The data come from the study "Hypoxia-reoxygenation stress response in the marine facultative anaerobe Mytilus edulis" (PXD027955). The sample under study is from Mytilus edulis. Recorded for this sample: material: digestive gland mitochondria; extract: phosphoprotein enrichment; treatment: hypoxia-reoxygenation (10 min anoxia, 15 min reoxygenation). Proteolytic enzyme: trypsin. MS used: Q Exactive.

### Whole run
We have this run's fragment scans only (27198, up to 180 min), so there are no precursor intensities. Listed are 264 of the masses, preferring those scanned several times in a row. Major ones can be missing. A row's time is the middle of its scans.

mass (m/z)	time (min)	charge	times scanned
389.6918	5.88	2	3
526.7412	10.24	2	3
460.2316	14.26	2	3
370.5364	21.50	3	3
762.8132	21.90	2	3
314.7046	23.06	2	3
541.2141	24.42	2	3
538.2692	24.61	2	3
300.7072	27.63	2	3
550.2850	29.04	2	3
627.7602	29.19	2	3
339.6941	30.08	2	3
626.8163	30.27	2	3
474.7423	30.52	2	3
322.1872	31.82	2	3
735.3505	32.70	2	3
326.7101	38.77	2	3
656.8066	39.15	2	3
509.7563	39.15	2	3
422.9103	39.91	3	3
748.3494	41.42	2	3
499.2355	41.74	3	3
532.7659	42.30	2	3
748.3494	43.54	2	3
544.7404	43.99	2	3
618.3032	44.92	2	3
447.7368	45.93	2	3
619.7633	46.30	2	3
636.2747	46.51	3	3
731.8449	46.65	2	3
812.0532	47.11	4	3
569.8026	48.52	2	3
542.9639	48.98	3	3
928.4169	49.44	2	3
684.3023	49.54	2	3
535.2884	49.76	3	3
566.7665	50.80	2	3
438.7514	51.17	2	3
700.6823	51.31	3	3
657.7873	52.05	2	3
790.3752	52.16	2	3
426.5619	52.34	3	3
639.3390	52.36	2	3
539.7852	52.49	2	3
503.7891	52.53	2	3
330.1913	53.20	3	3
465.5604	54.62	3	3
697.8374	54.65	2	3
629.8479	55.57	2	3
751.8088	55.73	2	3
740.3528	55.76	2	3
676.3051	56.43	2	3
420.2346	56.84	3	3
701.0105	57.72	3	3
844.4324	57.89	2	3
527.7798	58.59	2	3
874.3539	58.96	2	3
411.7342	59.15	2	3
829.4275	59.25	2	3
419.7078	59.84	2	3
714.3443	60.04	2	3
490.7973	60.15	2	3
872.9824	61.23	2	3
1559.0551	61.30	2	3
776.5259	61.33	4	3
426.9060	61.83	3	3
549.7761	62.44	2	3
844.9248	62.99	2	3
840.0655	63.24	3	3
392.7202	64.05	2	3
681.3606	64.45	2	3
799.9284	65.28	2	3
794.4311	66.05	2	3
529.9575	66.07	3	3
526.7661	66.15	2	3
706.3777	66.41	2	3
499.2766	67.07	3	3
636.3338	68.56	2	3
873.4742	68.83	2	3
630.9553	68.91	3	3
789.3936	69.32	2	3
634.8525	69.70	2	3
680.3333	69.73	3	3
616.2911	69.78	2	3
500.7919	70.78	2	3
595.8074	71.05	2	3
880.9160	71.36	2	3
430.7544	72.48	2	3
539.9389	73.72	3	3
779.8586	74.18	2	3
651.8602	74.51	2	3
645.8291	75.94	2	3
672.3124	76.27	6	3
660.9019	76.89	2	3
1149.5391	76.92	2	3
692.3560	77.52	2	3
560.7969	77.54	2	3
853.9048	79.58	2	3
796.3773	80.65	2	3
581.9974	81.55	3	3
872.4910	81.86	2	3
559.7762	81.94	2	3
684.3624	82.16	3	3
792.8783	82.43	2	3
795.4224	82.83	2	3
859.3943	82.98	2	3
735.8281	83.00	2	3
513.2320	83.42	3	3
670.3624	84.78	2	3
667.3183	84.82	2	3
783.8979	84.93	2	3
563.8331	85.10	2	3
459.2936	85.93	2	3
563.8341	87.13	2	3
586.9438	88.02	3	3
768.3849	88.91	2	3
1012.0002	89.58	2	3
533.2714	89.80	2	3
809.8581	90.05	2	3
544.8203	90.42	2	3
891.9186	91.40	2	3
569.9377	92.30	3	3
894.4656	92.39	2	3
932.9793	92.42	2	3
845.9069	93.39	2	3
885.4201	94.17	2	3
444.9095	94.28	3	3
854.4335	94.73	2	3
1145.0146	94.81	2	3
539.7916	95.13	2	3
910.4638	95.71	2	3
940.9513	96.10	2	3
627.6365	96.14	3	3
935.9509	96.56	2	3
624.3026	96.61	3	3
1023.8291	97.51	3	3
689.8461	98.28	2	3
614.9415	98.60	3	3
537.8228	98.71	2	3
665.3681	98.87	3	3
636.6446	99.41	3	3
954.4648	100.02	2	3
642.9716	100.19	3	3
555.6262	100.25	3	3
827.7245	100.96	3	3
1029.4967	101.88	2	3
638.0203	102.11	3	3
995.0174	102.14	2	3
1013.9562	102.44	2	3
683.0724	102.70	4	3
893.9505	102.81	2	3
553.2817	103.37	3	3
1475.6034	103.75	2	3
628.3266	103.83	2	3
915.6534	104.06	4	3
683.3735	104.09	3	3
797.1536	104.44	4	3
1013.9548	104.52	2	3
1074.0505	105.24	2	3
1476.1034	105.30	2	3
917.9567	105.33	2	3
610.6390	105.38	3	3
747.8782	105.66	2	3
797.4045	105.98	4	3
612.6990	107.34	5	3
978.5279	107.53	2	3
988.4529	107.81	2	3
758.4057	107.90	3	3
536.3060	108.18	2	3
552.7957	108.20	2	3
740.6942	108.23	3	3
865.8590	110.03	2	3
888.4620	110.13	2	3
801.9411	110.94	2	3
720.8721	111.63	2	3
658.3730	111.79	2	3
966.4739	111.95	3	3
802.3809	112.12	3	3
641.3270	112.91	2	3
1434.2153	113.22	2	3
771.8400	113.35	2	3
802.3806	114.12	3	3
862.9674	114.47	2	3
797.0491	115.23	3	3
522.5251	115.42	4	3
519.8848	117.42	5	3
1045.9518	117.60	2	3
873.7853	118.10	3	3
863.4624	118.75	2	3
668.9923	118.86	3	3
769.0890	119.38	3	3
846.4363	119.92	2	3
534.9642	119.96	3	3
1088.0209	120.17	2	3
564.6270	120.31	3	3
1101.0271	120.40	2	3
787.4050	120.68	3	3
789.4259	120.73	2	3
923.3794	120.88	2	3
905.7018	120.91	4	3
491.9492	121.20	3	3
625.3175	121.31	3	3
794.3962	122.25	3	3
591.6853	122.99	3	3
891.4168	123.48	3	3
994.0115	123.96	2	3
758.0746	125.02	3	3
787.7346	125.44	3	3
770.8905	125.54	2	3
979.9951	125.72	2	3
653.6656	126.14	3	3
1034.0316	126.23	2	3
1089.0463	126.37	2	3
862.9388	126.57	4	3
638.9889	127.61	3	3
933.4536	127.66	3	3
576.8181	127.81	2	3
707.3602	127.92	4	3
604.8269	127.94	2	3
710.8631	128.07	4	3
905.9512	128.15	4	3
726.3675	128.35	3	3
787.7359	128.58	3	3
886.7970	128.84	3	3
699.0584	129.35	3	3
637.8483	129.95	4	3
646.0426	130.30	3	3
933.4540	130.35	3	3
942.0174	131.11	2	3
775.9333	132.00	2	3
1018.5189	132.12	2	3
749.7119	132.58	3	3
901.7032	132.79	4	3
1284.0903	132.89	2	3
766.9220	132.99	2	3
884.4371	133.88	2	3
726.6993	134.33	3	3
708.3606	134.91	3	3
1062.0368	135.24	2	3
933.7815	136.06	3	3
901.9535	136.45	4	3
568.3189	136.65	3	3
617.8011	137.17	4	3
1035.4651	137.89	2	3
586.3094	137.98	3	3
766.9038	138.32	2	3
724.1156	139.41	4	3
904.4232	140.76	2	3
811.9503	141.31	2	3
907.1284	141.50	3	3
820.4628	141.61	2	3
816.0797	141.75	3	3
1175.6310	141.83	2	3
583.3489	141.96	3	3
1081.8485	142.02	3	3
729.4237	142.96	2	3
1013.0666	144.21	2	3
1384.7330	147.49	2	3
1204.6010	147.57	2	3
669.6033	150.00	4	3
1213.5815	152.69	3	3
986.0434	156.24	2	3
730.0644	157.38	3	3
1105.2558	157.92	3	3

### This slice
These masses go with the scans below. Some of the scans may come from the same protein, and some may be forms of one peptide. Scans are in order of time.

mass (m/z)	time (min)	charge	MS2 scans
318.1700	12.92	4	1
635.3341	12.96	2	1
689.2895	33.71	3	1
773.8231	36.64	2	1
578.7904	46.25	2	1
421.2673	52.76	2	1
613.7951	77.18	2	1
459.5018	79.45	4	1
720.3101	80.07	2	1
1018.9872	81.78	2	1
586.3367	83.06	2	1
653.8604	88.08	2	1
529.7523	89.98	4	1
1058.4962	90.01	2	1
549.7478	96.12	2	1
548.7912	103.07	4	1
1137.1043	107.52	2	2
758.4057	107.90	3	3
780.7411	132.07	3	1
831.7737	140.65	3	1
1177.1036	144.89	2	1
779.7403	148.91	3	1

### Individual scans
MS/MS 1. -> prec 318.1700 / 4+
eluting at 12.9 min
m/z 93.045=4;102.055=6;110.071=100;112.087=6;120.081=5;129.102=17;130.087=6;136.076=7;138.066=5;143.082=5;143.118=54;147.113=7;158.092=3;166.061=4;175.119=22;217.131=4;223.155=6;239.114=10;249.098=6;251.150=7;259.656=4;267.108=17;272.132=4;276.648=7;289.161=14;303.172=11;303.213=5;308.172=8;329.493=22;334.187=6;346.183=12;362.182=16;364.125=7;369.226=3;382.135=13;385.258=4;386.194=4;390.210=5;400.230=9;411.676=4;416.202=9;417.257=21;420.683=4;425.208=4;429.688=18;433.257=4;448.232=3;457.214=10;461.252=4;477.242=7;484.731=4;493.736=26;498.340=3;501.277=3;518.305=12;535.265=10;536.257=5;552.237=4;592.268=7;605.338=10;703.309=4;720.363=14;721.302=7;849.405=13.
Interpreted peaks: 147.11 y1 +K, 303.21 y2 +R, 417.26 y3 +N, 518.31 y4 +T, 259.66 y4^2+, 605.34 y5 +S, 303.17 y5^2+, 720.36 y6 +D, 849.41 y7 +E, 425.21 y7^2+, 493.74 y8^2+ +H, 329.49 y8^3+, 386.19 y10^3+ +GI, 129.10 y1-18, 130.09 y1-17, 400.23 y3-17, 501.28 y4-17, 416.20 y7-18^2+, 484.73 y8-18^2+, 143.12 a2, 223.16 internal-IH-28, 239.11 internal-HE-28, 249.10 internal-HE-18, 251.15 internal-IH, 267.11 internal-HE, 308.17 internal-GIH, 364.13 internal-HED-18, 382.14 internal-HED, 102.06 E immonium, 110.07 H immonium, 112.09 R-17 immonium
Call: LGIHEDSTNRK, high, 99%

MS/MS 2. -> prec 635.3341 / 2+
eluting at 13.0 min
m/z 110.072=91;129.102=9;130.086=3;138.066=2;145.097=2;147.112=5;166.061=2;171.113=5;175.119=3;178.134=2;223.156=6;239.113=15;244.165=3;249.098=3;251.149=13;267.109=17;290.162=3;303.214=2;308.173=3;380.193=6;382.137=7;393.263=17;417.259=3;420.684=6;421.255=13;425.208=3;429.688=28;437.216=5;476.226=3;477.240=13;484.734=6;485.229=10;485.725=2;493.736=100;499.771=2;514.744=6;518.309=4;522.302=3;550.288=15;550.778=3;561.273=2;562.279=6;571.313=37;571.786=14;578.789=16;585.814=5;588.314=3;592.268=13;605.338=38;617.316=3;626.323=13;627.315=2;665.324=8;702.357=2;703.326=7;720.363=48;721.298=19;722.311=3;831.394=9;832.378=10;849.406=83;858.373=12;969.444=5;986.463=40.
Same neutral mass as scan 1, at another charge and at about the same time. Shared peaks include that scan's y2, y3, y4, y5, y6, y7, y7^2+ and y8^2+.
Interpreted peaks: 147.11 y1 +K, 303.21 y2 +R, 417.26 y3 +N, 518.31 y4 +T, 605.34 y5 +S, 720.36 y6 +D, 849.41 y7 +E, 425.21 y7^2+, 986.46 y8 +H, 493.74 y8^2+, 578.79 y10^2+ +GI, 171.11 b2 +LG, 421.26 b4 +IH, 665.32 b6 +ED, 562.28 b10^2+, 129.10 y1-18, 130.09 y1-17, 588.31 y5-17, 702.36 y6-18, 831.39 y7-18, 832.38 y7-17, 969.44 y8-17, 484.73 y8-18^2+, 485.23 y8-17^2+, 393.26 a4, 626.32 p-18^2+, 223.16 internal-IH-28, 239.11 internal-HE-28, 249.10 internal-HE-18, 251.15 internal-IH, 267.11 internal-HE, 308.17 internal-GIH, 380.19 internal-IHE, 382.14 internal-HED, 437.22 internal-GIHE, 110.07 H immonium
Call: LGIHEDSTNRK, fairly high, 90%

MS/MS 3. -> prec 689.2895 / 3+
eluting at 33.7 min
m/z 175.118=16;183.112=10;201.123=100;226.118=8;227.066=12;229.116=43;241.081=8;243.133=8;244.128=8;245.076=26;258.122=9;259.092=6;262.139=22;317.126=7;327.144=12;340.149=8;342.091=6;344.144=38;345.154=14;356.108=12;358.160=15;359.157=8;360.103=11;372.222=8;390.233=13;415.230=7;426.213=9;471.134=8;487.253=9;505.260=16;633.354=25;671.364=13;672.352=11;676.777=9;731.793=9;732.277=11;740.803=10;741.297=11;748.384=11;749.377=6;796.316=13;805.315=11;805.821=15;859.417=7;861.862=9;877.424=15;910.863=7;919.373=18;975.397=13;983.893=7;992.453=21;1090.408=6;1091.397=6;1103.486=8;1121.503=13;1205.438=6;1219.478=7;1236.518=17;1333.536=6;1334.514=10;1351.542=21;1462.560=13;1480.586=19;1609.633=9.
Interpreted peaks: 262.14 y2 +DK, 390.23 y3 +K, 505.26 y4 +D, 633.35 y5 +K, 748.38 y6 +D, 877.42 y7 +E, 992.45 y8 +D, 1236.52 y10 +DE, 1351.54 y11 +D, 1480.59 y12 +E, 740.80 y12^2+, 1609.63 y13 +E, 805.32 y13^2+, 861.86 y14^2+ +L, 919.37 y15^2+ +D, 983.89 y16^2+ +E, 229.12 b2 +VE, 344.14 b3 +D, 244.13 y2-18, 372.22 y3-18, 487.25 y4-18, 859.42 y7-18, 1103.49 y9-18, 1333.54 y11-18, 1334.51 y11-17, 731.79 y12-18^2+, 732.28 y12-17^2+, 796.32 y13-18^2+, 910.86 y15-17^2+, 201.12 a2, 227.07 internal-ED-18, 241.08 internal-EE-18, 243.13 internal-LE, 245.08 internal-ED, 259.09 internal-EE, 340.15 internal-EDL-18, 342.09 internal-EDD-18, 358.16 internal-EDL, 359.16 internal-DKD, 360.10 internal-EDD, 805.82 y13^2+ isotope
Call: VEDLEEDDEDEDKDKDK, high, 99%

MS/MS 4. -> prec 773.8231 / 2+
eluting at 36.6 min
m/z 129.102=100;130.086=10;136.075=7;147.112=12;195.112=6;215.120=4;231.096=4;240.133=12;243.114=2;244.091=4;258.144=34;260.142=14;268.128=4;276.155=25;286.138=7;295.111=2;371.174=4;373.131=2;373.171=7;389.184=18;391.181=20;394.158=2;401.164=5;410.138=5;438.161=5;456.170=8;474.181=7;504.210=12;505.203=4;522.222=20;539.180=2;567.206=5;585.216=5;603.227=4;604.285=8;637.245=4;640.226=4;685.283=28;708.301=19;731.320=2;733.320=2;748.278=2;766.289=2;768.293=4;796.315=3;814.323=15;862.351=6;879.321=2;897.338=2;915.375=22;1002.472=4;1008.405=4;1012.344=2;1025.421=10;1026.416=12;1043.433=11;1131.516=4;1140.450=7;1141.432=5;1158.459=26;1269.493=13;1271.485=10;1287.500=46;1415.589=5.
Interpreted peaks: 147.11 y1 +K, 276.16 y2 +E, 391.18 y3 +D, 522.22 y4 +M, 685.28 y5 +Y, 814.32 y6 +E, 915.38 y7 +T, 1043.43 y8 +Q, 1158.46 y9 +D, 1287.50 y10 +E, 1415.59 y11 +K, 708.30 y11^2+, 260.14 b2 +MK, 389.18 b3 +E, 504.21 b4 +D, 733.32 b6 +QT, 862.35 b7 +E, 1025.42 b8 +Y, 1271.49 b10 +MD, 129.10 y1-18, 130.09 y1-17, 258.14 y2-18, 373.17 y3-18, 796.32 y6-18, 1140.45 y9-18, 1141.43 y9-17, 1269.49 y10-18, 243.11 b2-17, 371.17 b3-18, 231.10 internal-TE, 244.09 internal-DQ, 295.11 internal-YM, 394.16 internal-TEY, 410.14 internal-YMD, 474.18 internal-EDQT, 539.18 internal-EYMD, 136.08 Y immonium, 1026.42 b8 isotope
Call: MKEDQTEYMDEK, high, 99%

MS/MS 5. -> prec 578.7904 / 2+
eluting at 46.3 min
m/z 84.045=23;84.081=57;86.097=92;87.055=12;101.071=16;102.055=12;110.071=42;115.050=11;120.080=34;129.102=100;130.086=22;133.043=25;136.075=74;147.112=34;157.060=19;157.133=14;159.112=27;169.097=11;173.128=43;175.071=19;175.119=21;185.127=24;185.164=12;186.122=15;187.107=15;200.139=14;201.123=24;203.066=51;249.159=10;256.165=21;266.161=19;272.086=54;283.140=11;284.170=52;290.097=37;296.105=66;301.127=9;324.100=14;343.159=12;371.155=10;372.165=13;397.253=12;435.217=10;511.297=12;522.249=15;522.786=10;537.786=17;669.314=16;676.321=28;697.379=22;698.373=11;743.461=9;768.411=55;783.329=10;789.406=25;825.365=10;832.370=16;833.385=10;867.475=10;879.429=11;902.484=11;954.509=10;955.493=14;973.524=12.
Interpreted peaks: 147.11 y1 +K, 284.17 y2 +H, 397.25 y3 +I, 511.30 y4 +N, 697.38 y5 +W, 768.41 y6 +A, 867.48 y7 +V, 954.51 y8 +S, 203.07 b2 +SD, 290.10 b3 +S, 129.10 y1-18, 130.09 y1-17, 266.16 y2-18, 272.09 b3-18, 371.16 b4-18, 175.07 a2, 372.17 internal-AWN, 84.08 K-17 immonium, 86.10 L/I immonium, 87.06 N immonium, 110.07 H immonium
Call: SDSVAWNIHK, high, 99%

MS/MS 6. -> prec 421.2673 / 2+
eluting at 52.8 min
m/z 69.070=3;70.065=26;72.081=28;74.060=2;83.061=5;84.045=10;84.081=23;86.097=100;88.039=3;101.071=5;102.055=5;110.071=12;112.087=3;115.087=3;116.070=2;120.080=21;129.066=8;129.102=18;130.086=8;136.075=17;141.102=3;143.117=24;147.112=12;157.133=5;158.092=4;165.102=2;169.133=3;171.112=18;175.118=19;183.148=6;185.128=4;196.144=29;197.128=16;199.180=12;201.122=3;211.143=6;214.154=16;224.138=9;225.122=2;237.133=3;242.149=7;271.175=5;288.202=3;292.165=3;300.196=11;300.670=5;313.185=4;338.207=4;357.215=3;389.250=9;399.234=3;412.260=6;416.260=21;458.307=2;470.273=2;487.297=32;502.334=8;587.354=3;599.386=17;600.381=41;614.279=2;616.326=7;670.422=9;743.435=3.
Interpreted peaks: 175.12 y1 +R, 288.20 y2 +L, 416.26 y4 +GA, 487.30 y5 +A, 600.38 y6 +L, 242.15 b2 +QI, 158.09 y1-17, 271.18 y2-17, 399.23 y4-17, 470.27 y5-17, 224.14 b2-18, 225.12 b2-17, 338.21 b3-17, 101.07 a1, 214.15 a2, 412.26 p-18^2+, 313.19 internal-LAGA, 84.05 Q-17 immonium, 86.10 L/I immonium, 112.09 R-17 immonium
Call: QILAGALR, high, 98%

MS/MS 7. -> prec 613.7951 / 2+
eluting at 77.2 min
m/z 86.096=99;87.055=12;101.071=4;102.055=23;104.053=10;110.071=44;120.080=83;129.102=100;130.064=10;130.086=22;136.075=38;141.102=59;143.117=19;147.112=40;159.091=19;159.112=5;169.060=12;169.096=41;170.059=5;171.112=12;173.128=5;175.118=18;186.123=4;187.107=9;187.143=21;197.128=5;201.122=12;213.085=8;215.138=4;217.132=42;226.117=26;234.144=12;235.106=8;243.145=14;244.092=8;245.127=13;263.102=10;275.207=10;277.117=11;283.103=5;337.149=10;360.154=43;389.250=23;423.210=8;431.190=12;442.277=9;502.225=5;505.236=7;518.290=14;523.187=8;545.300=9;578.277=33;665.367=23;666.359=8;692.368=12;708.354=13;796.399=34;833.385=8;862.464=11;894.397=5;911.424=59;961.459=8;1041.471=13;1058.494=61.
Interpreted peaks: 147.11 y1 +K, 275.21 y2 +K, 389.25 y3 +N, 518.29 y4 +E, 796.40 y6 +MF, 911.42 y7 +D, 1058.49 y8 +F, 578.28 y9^2+ +P, 169.10 b2 +AP, 431.19 b4 +FD, 129.10 y1-18, 130.09 y1-17, 894.40 y7-17, 1041.47 y8-17, 141.10 a2, 217.13 internal-PF-28, 235.11 internal-FD-28, 243.15 internal-NK, 244.09 internal-EN, 245.13 internal-PF, 263.10 internal-FD, 277.12 internal-FE, 360.15 internal-PFD, 523.19 internal-DMFE, 87.06 N immonium, 102.06 E immonium, 104.05 M immonium, 120.08 F immonium
Call: APFDMFENKK, high, 99%

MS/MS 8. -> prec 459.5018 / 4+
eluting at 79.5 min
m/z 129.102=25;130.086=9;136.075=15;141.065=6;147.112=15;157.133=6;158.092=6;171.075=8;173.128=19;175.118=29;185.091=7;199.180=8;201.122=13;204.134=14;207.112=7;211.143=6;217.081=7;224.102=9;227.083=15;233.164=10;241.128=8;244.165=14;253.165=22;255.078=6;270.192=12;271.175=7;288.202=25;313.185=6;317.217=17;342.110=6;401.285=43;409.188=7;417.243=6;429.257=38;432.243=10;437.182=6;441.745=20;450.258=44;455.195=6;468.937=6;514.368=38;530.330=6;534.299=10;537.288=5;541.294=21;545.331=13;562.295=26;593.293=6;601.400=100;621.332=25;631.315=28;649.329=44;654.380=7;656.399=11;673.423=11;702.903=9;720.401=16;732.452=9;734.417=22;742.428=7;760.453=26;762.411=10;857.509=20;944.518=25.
Interpreted peaks: 147.11 y1 +K, 204.13 y2 +G, 317.22 y3 +L, 432.24 y4 +D, 545.33 y5 +L, 673.42 y6 +K, 760.45 y7 +S, 857.51 y8 +P, 429.26 y8^2+, 537.29 y10^2+ +TD, 270.19 b2 +IR, 562.30 b4 +YE, 649.33 b5 +S, 762.41 b6 +L, 129.10 y1-18, 130.09 y1-17, 656.40 y6-17, 253.17 b2-17, 631.32 b5-18, 534.30 a4, 621.33 a5, 734.42 a6, 313.19 internal-PSK, 541.29 internal-PSKLD, 654.38 internal-PSKLDL, 136.08 Y immonium
Call: IRYESLTDPSKLDLGK, high, 99%

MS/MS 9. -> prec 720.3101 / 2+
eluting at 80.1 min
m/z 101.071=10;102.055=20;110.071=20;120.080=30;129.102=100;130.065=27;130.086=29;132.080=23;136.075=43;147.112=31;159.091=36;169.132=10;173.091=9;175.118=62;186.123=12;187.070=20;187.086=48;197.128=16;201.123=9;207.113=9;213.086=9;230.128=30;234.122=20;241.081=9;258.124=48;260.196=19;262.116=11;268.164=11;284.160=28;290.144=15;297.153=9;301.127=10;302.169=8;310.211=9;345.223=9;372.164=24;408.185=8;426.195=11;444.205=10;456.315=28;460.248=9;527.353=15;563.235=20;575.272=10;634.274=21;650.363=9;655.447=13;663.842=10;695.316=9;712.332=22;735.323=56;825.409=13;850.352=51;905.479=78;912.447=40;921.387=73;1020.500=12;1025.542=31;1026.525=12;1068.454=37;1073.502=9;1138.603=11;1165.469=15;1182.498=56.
Interpreted peaks: 175.12 y1 +R, 290.14 y2 +D, 563.24 y5 +GSE, 634.27 y6 +A, 735.32 y7 +T, 850.35 y8 +D, 921.39 y9 +A, 1068.45 y10 +F, 1182.50 y11 +N, 258.12 b2 +AW, 372.16 b3 +N, 1165.47 y11-17, 230.13 a2, 102.06 E immonium, 120.08 F immonium, 159.09 W immonium
Call: AWNFADTAGSEDR, high, 99%

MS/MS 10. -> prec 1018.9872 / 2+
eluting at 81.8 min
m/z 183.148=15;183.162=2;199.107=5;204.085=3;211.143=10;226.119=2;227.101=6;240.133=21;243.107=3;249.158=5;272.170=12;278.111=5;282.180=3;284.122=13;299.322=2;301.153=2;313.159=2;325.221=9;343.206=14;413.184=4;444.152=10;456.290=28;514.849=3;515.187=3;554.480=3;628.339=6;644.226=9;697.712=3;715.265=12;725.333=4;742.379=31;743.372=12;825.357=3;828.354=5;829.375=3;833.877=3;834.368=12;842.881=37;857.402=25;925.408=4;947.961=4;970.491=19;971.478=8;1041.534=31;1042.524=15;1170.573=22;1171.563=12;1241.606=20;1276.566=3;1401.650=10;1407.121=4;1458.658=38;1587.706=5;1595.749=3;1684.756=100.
Interpreted peaks: 272.17 y2 +PR, 343.21 y3 +A, 456.29 y4 +I, 628.34 y6 +GD, 742.38 y7 +N, 857.40 y8 +D, 970.49 y9 +I, 1041.53 y10 +A, 1170.57 y11 +E, 1241.61 y12 +A, 1401.65 y13 +C(+57.02), 1458.66 y14 +G, 1587.71 y15 +E, 1684.76 y16 +P, 842.88 y16^2+, 947.96 y18^2+ +PL, 240.13 b3 +AAP, 833.88 y16-18^2+, 834.37 y16-17^2+, 183.15 internal-PL-28, 199.11 internal-PE-28, 211.14 internal-PL, 227.10 internal-PE, 282.18 internal-APL, 284.12 internal-PEG, 444.15 internal-PEGC(+57.02), 515.19 internal-PEGC(+57.02)A
Call: AAPLPEGC(+57.02)AEAIDNGDIAPR, high, 99%

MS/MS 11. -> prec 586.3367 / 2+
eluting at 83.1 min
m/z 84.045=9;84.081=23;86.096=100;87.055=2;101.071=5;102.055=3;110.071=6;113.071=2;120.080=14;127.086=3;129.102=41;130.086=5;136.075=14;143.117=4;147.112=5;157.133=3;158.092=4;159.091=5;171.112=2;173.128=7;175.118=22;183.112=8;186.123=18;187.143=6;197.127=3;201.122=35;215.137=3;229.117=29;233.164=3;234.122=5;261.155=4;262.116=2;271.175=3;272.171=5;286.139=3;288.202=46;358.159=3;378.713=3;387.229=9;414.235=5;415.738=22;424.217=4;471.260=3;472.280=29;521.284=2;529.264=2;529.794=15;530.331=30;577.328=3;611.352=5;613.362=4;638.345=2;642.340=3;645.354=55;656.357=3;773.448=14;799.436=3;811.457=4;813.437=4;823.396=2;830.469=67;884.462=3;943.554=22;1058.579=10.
Interpreted peaks: 175.12 y1 +R, 288.20 y2 +I, 530.33 y4 +LE, 645.35 y5 +D, 773.45 y6 +K, 387.23 y6^2+, 830.47 y7 +G, 415.74 y7^2+, 943.55 y8 +L, 472.28 y8^2+, 1058.58 y9 +D, 529.79 y9^2+, 229.12 b2 +LD, 642.34 b6, 884.46 b8 +LE, 158.09 y1-17, 271.18 y2-17, 378.71 y6-17^2+, 813.44 y7-17, 521.28 y9-17^2+, 201.12 a2, 577.33 p-18^2+, 143.12 internal-LG-28, 171.11 internal-LG, 186.12 internal-GK, 286.14 internal-DLG, 358.16 internal-DLE, 414.24 internal-DLGK, 84.05 E-18 immonium, 84.08 K-17 immonium, 86.10 L/I immonium, 102.06 E immonium
Call: LDLGKDLEIR, high, 99%

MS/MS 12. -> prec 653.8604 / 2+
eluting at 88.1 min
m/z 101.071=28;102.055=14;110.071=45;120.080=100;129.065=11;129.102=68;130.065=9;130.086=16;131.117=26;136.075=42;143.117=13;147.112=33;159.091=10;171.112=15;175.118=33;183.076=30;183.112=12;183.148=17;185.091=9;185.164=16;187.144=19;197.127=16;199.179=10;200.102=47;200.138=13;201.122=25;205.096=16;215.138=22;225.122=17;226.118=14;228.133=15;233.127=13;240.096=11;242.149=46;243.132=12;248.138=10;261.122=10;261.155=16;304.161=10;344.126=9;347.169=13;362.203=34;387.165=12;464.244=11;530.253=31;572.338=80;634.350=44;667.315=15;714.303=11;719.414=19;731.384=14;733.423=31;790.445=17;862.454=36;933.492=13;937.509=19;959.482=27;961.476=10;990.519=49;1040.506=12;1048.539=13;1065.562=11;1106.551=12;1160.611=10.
Interpreted peaks: 147.11 y1 +K, 261.16 y2 +N, 362.20 y3 +T, 572.34 y5 +PI, 719.41 y6 +F, 790.45 y7 +A, 937.51 y8 +F, 1065.56 y9 +Q, 242.15 b2 +IQ, 1160.61 b10, 129.10 y1-18, 130.09 y1-17, 1048.54 y9-17, 225.12 b2-17, 347.17 internal-QFA, 101.07 Q immonium, 120.08 F immonium
Call: IQQFAFPITNK, high, 99%

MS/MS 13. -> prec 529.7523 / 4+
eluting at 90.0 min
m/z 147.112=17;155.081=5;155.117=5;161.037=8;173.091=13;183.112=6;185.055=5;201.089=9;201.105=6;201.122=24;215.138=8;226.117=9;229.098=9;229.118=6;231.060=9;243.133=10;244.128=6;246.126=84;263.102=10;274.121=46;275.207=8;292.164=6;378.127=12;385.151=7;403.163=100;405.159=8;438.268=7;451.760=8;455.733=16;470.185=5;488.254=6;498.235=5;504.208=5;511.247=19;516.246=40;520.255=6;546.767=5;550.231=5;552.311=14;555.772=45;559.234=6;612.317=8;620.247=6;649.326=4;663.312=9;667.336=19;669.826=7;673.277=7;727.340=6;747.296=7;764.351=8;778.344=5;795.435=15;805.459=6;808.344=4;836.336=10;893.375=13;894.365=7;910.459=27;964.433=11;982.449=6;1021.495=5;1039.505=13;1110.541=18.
Interpreted peaks: 147.11 y1 +K, 275.21 y2 +K, 438.27 y3 +Y, 552.31 y4 +N, 667.34 y5 +D, 795.44 y6 +K, 910.46 y7 +D, 455.73 y7^2+, 1039.51 y8 +E, 520.26 y8^2+, 1110.54 y9 +A, 555.77 y9^2+, 612.32 y10^2+ +I, 669.83 y11^2+ +D, 727.34 y12^2+ +D, 274.12 b2 +C(+57.02)I, 403.16 b3 +E, 516.25 b4 +L, 663.31 b5 +F, 778.34 b6 +D, 893.38 b7 +D, 649.33 y5-18, 1021.50 y8-18, 511.25 y8-18^2+, 546.77 y9-18^2+, 385.15 b3-18, 498.24 b4-18, 246.13 a2, 488.25 a4, 201.12 internal-DI-28, 215.14 internal-IE-28, 229.12 internal-DI, 231.06 internal-DD, 243.13 internal-IE, 244.13 internal-DK, 263.10 internal-FD, 292.16 internal-YK, 378.13 internal-FDD
Call: C(+57.02)IELFDDIAEDKDNYKK, high, 99%

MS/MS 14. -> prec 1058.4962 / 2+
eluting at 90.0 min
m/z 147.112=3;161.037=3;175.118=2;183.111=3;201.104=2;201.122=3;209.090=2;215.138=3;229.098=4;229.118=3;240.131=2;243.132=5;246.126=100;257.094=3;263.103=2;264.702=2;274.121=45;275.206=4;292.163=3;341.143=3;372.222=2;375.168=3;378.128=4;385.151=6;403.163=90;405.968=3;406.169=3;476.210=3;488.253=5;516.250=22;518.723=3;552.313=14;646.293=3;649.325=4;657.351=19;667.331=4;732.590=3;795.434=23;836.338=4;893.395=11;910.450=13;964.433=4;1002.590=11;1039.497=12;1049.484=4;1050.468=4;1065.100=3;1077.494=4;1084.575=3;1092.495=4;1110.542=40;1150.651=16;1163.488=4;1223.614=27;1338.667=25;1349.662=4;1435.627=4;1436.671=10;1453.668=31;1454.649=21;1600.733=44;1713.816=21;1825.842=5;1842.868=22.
The same neutral mass as scan 13, at another charge and at about the same time. Shared peaks include that scan's y1, y2, y4, y5, y6, y7, y8 and y9.
Interpreted peaks: 147.11 y1 +K, 275.21 y2 +K, 552.31 y4 +NY, 667.33 y5 +D, 795.43 y6 +K, 910.45 y7 +D, 1039.50 y8 +E, 1110.54 y9 +A, 1223.61 y10 +I, 1338.67 y11 +D, 1453.67 y12 +D, 1600.73 y13 +F, 1713.82 y14 +L, 1842.87 y15 +E, 274.12 b2 +C(+57.02)I, 403.16 b3 +E, 516.25 b4 +L, 1077.49 b9, 649.33 y5-18, 1436.67 y12-17, 1825.84 y15-17, 385.15 b3-18, 246.13 a2, 375.17 a3, 488.25 a4, 1049.48 p-18^2+, 201.12 internal-DI-28, 215.14 internal-IE-28, 229.12 internal-DI, 243.13 internal-IE, 263.10 internal-FD, 292.16 internal-YK, 378.13 internal-FDD
Call: C(+57.02)IELFDDIAEDKDNYKK, high, 99%

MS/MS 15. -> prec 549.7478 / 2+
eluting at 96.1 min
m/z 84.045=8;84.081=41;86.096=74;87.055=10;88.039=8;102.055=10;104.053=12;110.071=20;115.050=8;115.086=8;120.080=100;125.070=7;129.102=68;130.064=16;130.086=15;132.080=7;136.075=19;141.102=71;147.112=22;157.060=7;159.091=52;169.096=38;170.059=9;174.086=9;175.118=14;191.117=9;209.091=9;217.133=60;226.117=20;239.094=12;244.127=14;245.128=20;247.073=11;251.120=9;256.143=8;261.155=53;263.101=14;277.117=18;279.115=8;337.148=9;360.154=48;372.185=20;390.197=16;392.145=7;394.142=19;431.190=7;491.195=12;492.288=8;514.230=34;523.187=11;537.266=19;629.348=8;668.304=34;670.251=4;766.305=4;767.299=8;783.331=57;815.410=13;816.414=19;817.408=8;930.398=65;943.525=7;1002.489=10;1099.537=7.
Relative to scan 7, the neutral mass is about 128.09 Da lighter. The peaks in common include that scan's b2, b4 and y1. Moved by the same mass: scan 7's y3 to 261.16 (y2 here), y4 to 390.20 (y3 here), y6 to 668.30 (y5 here), y7 to 783.33 (y6 here), y8 to 930.40 (y7 here).
Interpreted peaks: 147.11 y1 +K, 261.16 y2 +N, 390.20 y3 +E, 537.27 y4 +F, 668.30 y5 +M, 783.33 y6 +D, 930.40 y7 +F, 514.23 y8^2+ +P, 169.10 b2 +AP, 431.19 b4 +FD, 129.10 y1-18, 130.09 y1-17, 244.13 y2-17, 372.19 y3-18, 766.31 y6-17, 141.10 a2, 217.13 internal-PF-28, 245.13 internal-PF, 247.07 internal-DM, 251.12 internal-MF-28, 263.10 internal-FD, 277.12 internal-FE, 279.12 internal-MF, 360.15 internal-PFD, 394.14 internal-FDM, 491.20 internal-PFDM, 523.19 internal-DMFE, 767.30 internal-PFDMFE, 84.05 E-18 immonium, 84.08 K-17 immonium, 87.06 N immonium, 88.04 D immonium, 102.06 E immonium, 104.05 M immonium, 120.08 F immonium
Call: APFDMFENK, high, 99%

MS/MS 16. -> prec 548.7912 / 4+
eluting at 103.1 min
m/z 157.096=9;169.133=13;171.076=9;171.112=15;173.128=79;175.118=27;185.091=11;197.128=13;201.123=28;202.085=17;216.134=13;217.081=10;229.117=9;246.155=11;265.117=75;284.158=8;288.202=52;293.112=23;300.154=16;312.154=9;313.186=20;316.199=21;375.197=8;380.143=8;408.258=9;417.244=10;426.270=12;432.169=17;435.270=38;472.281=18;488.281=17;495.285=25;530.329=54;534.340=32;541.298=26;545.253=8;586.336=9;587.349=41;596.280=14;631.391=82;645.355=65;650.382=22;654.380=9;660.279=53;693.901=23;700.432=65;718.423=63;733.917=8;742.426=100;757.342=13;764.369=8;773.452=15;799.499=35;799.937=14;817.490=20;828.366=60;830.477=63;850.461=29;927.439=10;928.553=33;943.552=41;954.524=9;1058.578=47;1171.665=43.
Compared with scan 11, the neutral mass is about 1020.48 Da heavier. Shared peaks include scan 11's y2, y4, y5, y6, y7, y8, y8^2+ and y9.
Interpreted peaks: 175.12 y1 +R, 288.20 y2 +I, 417.24 y3 +E, 530.33 y4 +L, 645.36 y5 +D, 773.45 y6 +K, 830.48 y7 +G, 943.55 y8 +L, 472.28 y8^2+, 1058.58 y9 +D, 1171.67 y10 +L, 586.34 y10^2+, 650.38 y11^2+ +K, 693.90 y12^2+ +S, 742.43 y13^2+ +P, 495.29 y13^3+, 799.94 y14^2+ +D, 850.46 y15^2+ +T, 293.11 b2 +YE, 380.14 b3 +S, 733.92 y13-17^2+, 265.12 a2, 157.10 internal-PS-28, 171.11 internal-LG, 173.13 internal-SL-28, 185.09 internal-PS, 201.12 internal-SL, 216.13 internal-SK, 217.08 internal-ES, 229.12 internal-LD, 313.19 internal-PSK, 426.27 internal-PSKL, 541.30 internal-PSKLD, 654.38 internal-PSKLDL
Call: YESLTDPSKLDLGKDLEIR, high, 99%

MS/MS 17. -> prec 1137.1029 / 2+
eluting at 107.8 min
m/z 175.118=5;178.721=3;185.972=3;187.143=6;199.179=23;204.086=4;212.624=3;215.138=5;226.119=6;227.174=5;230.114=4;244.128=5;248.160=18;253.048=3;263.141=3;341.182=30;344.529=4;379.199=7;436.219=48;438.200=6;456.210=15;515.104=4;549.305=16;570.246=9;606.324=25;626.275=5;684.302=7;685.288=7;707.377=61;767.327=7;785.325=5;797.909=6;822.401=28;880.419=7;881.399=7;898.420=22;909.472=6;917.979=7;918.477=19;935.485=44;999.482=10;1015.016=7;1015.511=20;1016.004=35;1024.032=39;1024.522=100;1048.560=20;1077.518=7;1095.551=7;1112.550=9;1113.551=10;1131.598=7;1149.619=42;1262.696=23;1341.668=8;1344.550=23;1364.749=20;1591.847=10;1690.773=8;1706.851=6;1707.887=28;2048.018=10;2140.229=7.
Interpreted peaks: 248.16 y2 +TK, 379.20 y3 +M, 436.22 y4 +G, 549.31 y5 +I, 606.32 y6 +G, 707.38 y7 +T, 822.40 y8 +D, 935.49 y9 +I, 1048.56 y10 +I, 1149.62 y11 +T, 1262.70 y12 +L, 1591.85 y15 +NNT, 1706.85 y16 +D, 917.98 y17^2+ +K, 1024.03 y19^2+ +PD, 227.17 b2 +II, 1131.60 y11-18, 909.47 y17-17^2+, 1015.02 y19-18^2+, 1015.51 y19-17^2+, 1707.89 b16-17, 199.18 a2, 187.14 internal-TL-28, 215.14 internal-TL, 244.13 internal-DK, 341.18 internal-PDK, 456.21 internal-PDKD, 570.25 internal-PDKDN, 1016.00 y19-17^2+ isotope
Call: IIPDKDNNTLTIIDTGIGMTK, high, 99%

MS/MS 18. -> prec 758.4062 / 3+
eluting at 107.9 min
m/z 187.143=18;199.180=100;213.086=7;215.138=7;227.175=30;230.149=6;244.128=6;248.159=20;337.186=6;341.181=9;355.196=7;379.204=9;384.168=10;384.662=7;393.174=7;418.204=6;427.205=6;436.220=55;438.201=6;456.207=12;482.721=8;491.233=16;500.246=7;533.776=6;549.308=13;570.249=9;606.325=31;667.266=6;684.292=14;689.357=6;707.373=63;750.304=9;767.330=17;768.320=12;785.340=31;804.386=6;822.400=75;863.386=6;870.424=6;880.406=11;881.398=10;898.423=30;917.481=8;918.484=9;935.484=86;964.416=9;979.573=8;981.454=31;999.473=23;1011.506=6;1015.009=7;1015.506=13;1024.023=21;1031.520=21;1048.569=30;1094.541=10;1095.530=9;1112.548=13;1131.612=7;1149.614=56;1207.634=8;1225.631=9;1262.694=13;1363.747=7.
Same neutral mass as scan 17, in a different charge state and at about the same time. Shared peaks include that scan's y6, y7, y8, y9, y10, y11, y12 and y19^2+.
Interpreted peaks: 248.16 y2 +TK, 379.20 y3 +M, 436.22 y4 +G, 549.31 y5 +I, 606.33 y6 +G, 707.37 y7 +T, 822.40 y8 +D, 935.48 y9 +I, 1048.57 y10 +I, 1149.61 y11 +T, 1262.69 y12 +L, 1363.75 y13 +T, 1024.02 y19^2+, 227.18 b2 +II, 1011.51 b9, 1225.63 b11 +LT, 230.15 y2-18, 689.36 y7-18, 804.39 y8-18, 917.48 y9-18, 1131.61 y11-18, 1015.01 y19-18^2+, 1015.51 y19-17^2+, 1207.63 b11-18, 199.18 a2, 187.14 internal-TL-28, 213.09 internal-PD, 215.14 internal-TL, 244.13 internal-DK, 341.18 internal-PDK, 456.21 internal-PDKD, 570.25 internal-PDKDN, 684.29 internal-PDKDNN, 918.48 y9-18 isotope
Call: IIPDKDNNTLTIIDTGIGMTK, high, 99%

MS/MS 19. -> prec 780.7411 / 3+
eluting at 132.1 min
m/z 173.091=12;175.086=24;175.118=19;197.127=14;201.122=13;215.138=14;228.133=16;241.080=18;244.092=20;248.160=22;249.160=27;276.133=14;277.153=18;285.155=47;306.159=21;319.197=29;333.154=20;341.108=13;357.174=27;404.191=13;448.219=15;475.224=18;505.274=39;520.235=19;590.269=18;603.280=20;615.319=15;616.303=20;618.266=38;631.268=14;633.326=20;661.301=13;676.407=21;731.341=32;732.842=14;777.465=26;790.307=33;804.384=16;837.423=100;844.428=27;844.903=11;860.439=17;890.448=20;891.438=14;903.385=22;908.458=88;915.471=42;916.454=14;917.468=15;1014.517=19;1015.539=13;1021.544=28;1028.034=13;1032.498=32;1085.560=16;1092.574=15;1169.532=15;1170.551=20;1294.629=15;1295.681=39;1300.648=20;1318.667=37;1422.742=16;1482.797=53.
Interpreted peaks: 248.16 y2 +TK, 319.20 y3 +A, 505.27 y4 +W, 633.33 y5 +Q, 837.42 y7 +GF, 908.46 y8 +A, 1021.54 y9 +I, 1092.57 y10 +A, 1294.63 y12 +DS, 1422.74 y13 +K, 1028.03 y18^2+, 285.16 b3 +GVQ, 448.22 b4 +Y, 804.38 b7 +LNE, 917.47 b8 +I, 1318.67 b12, 615.32 y5-18, 616.30 y5-17, 890.45 y8-18, 891.44 y8-17, 1300.65 b12-18, 276.13 internal-AGF, 333.15 internal-GFQ, 357.17 internal-LNE, 404.19 internal-AGFQ, 520.24 internal-YLNE
Call: GVQYLNEIKDSAIAGFQWATK isolated at M+1, high, 99%

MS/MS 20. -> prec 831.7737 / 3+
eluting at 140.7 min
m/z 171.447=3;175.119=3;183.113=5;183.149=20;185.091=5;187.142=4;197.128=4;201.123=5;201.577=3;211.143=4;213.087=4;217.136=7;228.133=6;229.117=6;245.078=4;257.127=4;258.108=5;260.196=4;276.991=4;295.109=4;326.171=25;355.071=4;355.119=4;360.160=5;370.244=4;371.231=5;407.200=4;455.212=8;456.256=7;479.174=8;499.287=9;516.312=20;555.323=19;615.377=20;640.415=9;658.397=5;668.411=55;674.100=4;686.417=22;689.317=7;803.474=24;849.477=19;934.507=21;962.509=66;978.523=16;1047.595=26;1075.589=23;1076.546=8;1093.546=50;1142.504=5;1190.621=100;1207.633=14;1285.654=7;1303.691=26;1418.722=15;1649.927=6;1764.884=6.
Interpreted peaks: 260.20 y2 +LK, 516.31 y4 +QQ, 615.38 y5 +V, 686.42 y6 +A, 849.48 y7 +Y, 978.52 y8 +E, 1093.55 y9 +D, 1303.69 y11 +PI, 1418.72 y12 +D, 456.26 b4, 555.32 b5 +V, 668.41 b6 +I, 962.51 b8 +YM, 1075.59 b9 +I, 1190.62 b10 +D, 370.24 y3-18, 371.23 y3-17, 499.29 y4-17, 640.42 a6, 1047.60 a9, 183.15 internal-PI-28, 185.09 internal-DP-28, 201.12 internal-EV-28, 211.14 internal-PI, 213.09 internal-DP, 228.13 internal-VQ, 229.12 internal-EV, 245.08 internal-DE, 295.11 internal-YM, 326.17 internal-IDP, 360.16 internal-MID, 455.21 internal-PIDE, 479.17 internal-DEYA
Call: RGLEVIYMIDPIDEYAVQQLK, high, 99%

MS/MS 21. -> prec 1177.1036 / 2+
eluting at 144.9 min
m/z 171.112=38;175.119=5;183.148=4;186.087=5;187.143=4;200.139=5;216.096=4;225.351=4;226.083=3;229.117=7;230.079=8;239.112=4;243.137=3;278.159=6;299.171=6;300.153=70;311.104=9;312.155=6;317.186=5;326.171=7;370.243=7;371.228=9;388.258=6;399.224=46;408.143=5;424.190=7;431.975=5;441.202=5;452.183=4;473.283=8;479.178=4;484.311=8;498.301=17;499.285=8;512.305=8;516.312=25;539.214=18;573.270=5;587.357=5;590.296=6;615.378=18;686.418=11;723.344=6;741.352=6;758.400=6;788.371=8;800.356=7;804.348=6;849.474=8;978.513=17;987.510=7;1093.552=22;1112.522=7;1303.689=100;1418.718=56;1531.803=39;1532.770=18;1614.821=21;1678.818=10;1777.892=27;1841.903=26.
Relative to scan 20, the neutral mass is about 140.11 Da lighter. The peaks in common include that scan's y4, y5, y6, y7, y8, y9, y11 and y12.
Interpreted peaks: 388.26 y3 +QLK, 516.31 y4 +Q, 615.38 y5 +V, 686.42 y6 +A, 849.47 y7 +Y, 978.51 y8 +E, 1093.55 y9 +D, 1303.69 y11 +PI, 1418.72 y12 +D, 1531.80 y13 +I, 1678.82 y14 +M(+15.99), 1841.90 y15 +Y, 171.11 b2 +GL, 300.15 b3 +E, 399.22 b4 +V, 512.31 b5 +I, 370.24 y3-18, 371.23 y3-17, 498.30 y4-18, 499.29 y4-17, 1777.89 y15-64, 484.31 a5, 229.12 internal-EV, 299.17 internal-AVQ, 311.10 internal-YM(+15.99), 326.17 internal-IDP, 424.19 internal-IYM(+15.99), 479.18 internal-DEYA, 539.21 internal-YM(+15.99)ID
Call: GLEVIYM(+15.99)IDPIDEYAVQQLK, high, 99%

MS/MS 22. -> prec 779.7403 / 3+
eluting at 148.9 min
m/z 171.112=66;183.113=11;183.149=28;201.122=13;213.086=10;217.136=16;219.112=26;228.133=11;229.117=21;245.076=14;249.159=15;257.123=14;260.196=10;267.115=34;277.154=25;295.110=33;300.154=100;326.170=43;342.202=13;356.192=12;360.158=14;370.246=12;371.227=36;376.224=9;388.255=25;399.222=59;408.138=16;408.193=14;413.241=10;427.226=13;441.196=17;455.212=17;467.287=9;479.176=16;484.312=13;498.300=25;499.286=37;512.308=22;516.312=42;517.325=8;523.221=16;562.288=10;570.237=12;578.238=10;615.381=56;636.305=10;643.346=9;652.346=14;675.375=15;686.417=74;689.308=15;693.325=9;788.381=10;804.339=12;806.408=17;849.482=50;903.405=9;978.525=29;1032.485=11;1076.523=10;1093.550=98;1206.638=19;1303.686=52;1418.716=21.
Relative to scan 21, this peptide measures about 15.99 Da lighter. Recurring here: that scan's y4, y5, y6, y7, y8, y9, y11 and y12.
Interpreted peaks: 260.20 y2 +LK, 388.26 y3 +Q, 516.31 y4 +Q, 615.38 y5 +V, 686.42 y6 +A, 849.48 y7 +Y, 978.53 y8 +E, 1093.55 y9 +D, 1206.64 y10 +I, 1303.69 y11 +P, 652.35 y11^2+, 1418.72 y12 +D, 171.11 b2 +GL, 300.15 b3 +E, 399.22 b4 +V, 512.31 b5 +I, 675.38 b6 +Y, 806.41 b7 +M, 370.25 y3-18, 371.23 y3-17, 498.30 y4-18, 499.29 y4-17, 1076.52 y9-17, 643.35 y11-18^2+, 484.31 a5, 201.12 internal-EV-28, 213.09 internal-DP, 228.13 internal-VQ, 229.12 internal-EV, 245.08 internal-DE, 249.16 internal-IY-28, 257.12 internal-QQ, 267.12 internal-YM-28, 277.15 internal-IY, 295.11 internal-YM, 326.17 internal-IDP, 342.20 internal-LEV, 356.19 internal-VQQ, 360.16 internal-MID, 376.22 internal-VIY, 408.14 internal-DEY, 408.19 internal-IYM, 427.23 internal-AVQQ, 441.20 internal-DPID, 455.21 internal-PIDE, 479.18 internal-DEYA, 523.22 internal-YMID, 689.31 internal-PIDEYA
Call: GLEVIYMIDPIDEYAVQQLK, high, 99%

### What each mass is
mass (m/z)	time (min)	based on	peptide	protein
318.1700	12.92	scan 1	LGIHEDSTNRK	HSP90A (A0A8S3UNI6)
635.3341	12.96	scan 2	LGIHEDSTNRK	HSP90A (A0A8S3UNI6)
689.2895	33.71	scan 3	VEDLEEDDEDEDKDKDK	HSP90A (A0A8S3UNI6)
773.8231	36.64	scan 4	MKEDQTEYMDEK	HSP90A (A0A8S3UNI6)
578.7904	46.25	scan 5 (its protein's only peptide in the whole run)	SDSVAWNIHK	CSAD (A0A8S3RQ79) (rests on one peptide)
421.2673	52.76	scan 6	QILAGALR	MTMR1_2 (A0A8S3QFX8)
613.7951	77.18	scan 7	APFDMFENKK	HSP90A (A0A8S3UNI6)
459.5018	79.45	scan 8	IRYESLTDPSKLDLGK	HSP90A (A0A8S3UNI6)
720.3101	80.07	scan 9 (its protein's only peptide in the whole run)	AWNFADTAGSEDR	C1QL (A0A8S3RMS8) (rests on one peptide)
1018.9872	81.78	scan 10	AAPLPEGC(+57.02)AEAIDNGDIAPR	EEF2 (A0A8S3SSX2)
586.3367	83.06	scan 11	LDLGKDLEIR	HSP90A (A0A8S3UNI6)
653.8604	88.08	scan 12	IQQFAFPITNK	MTMR1_2 (A0A8S3QFX8)
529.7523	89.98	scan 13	C(+57.02)IELFDDIAEDKDNYKK	HSP90A (A0A8S3UNI6)
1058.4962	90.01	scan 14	C(+57.02)IELFDDIAEDKDNYKK	HSP90A (A0A8S3UNI6)
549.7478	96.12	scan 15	APFDMFENK	HSP90A (A0A8S3UNI6)
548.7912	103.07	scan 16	YESLTDPSKLDLGKDLEIR	HSP90A (A0A8S3UNI6)
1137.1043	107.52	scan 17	IIPDKDNNTLTIIDTGIGMTK	HSP90A (A0A8S3UNI6)
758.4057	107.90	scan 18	IIPDKDNNTLTIIDTGIGMTK	HSP90A (A0A8S3UNI6)
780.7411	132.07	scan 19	GVQYLNEIKDSAIAGFQWATK isolated at M+1	EEF2 (A0A8S3SSX2)
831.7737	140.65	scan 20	RGLEVIYMIDPIDEYAVQQLK	HSP90A (A0A8S3UNI6)
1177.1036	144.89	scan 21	GLEVIYM(+15.99)IDPIDEYAVQQLK	HSP90A (A0A8S3UNI6)
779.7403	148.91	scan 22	GLEVIYMIDPIDEYAVQQLK	HSP90A (A0A8S3UNI6)

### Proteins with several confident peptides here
- Scans 1, 2, 3, 4, 7, 8, 11, 13, 14, 15, 16, 17, 18, 20, 21 and 22: 12 peptides of HSP90A (MEDL_57432, A0A8S3UNI6). These scans cover residues 312-353, 444-455, 507-523, 596-605, 669-685, 696-706 and 763-783 of its 979 residues.
- Scans 6 and 12: 2 peptides of MTMR1_2 (MEDL_9081, A0A8S3QFX8). These scans cover residues 35-45 and 250-257 of its 503 residues.
- Scans 10 and 19: 2 peptides of EEF2 (MEDL_37156, A0A8S3SSX2). These scans cover residues 305-324 and 367-387 of its 520 residues.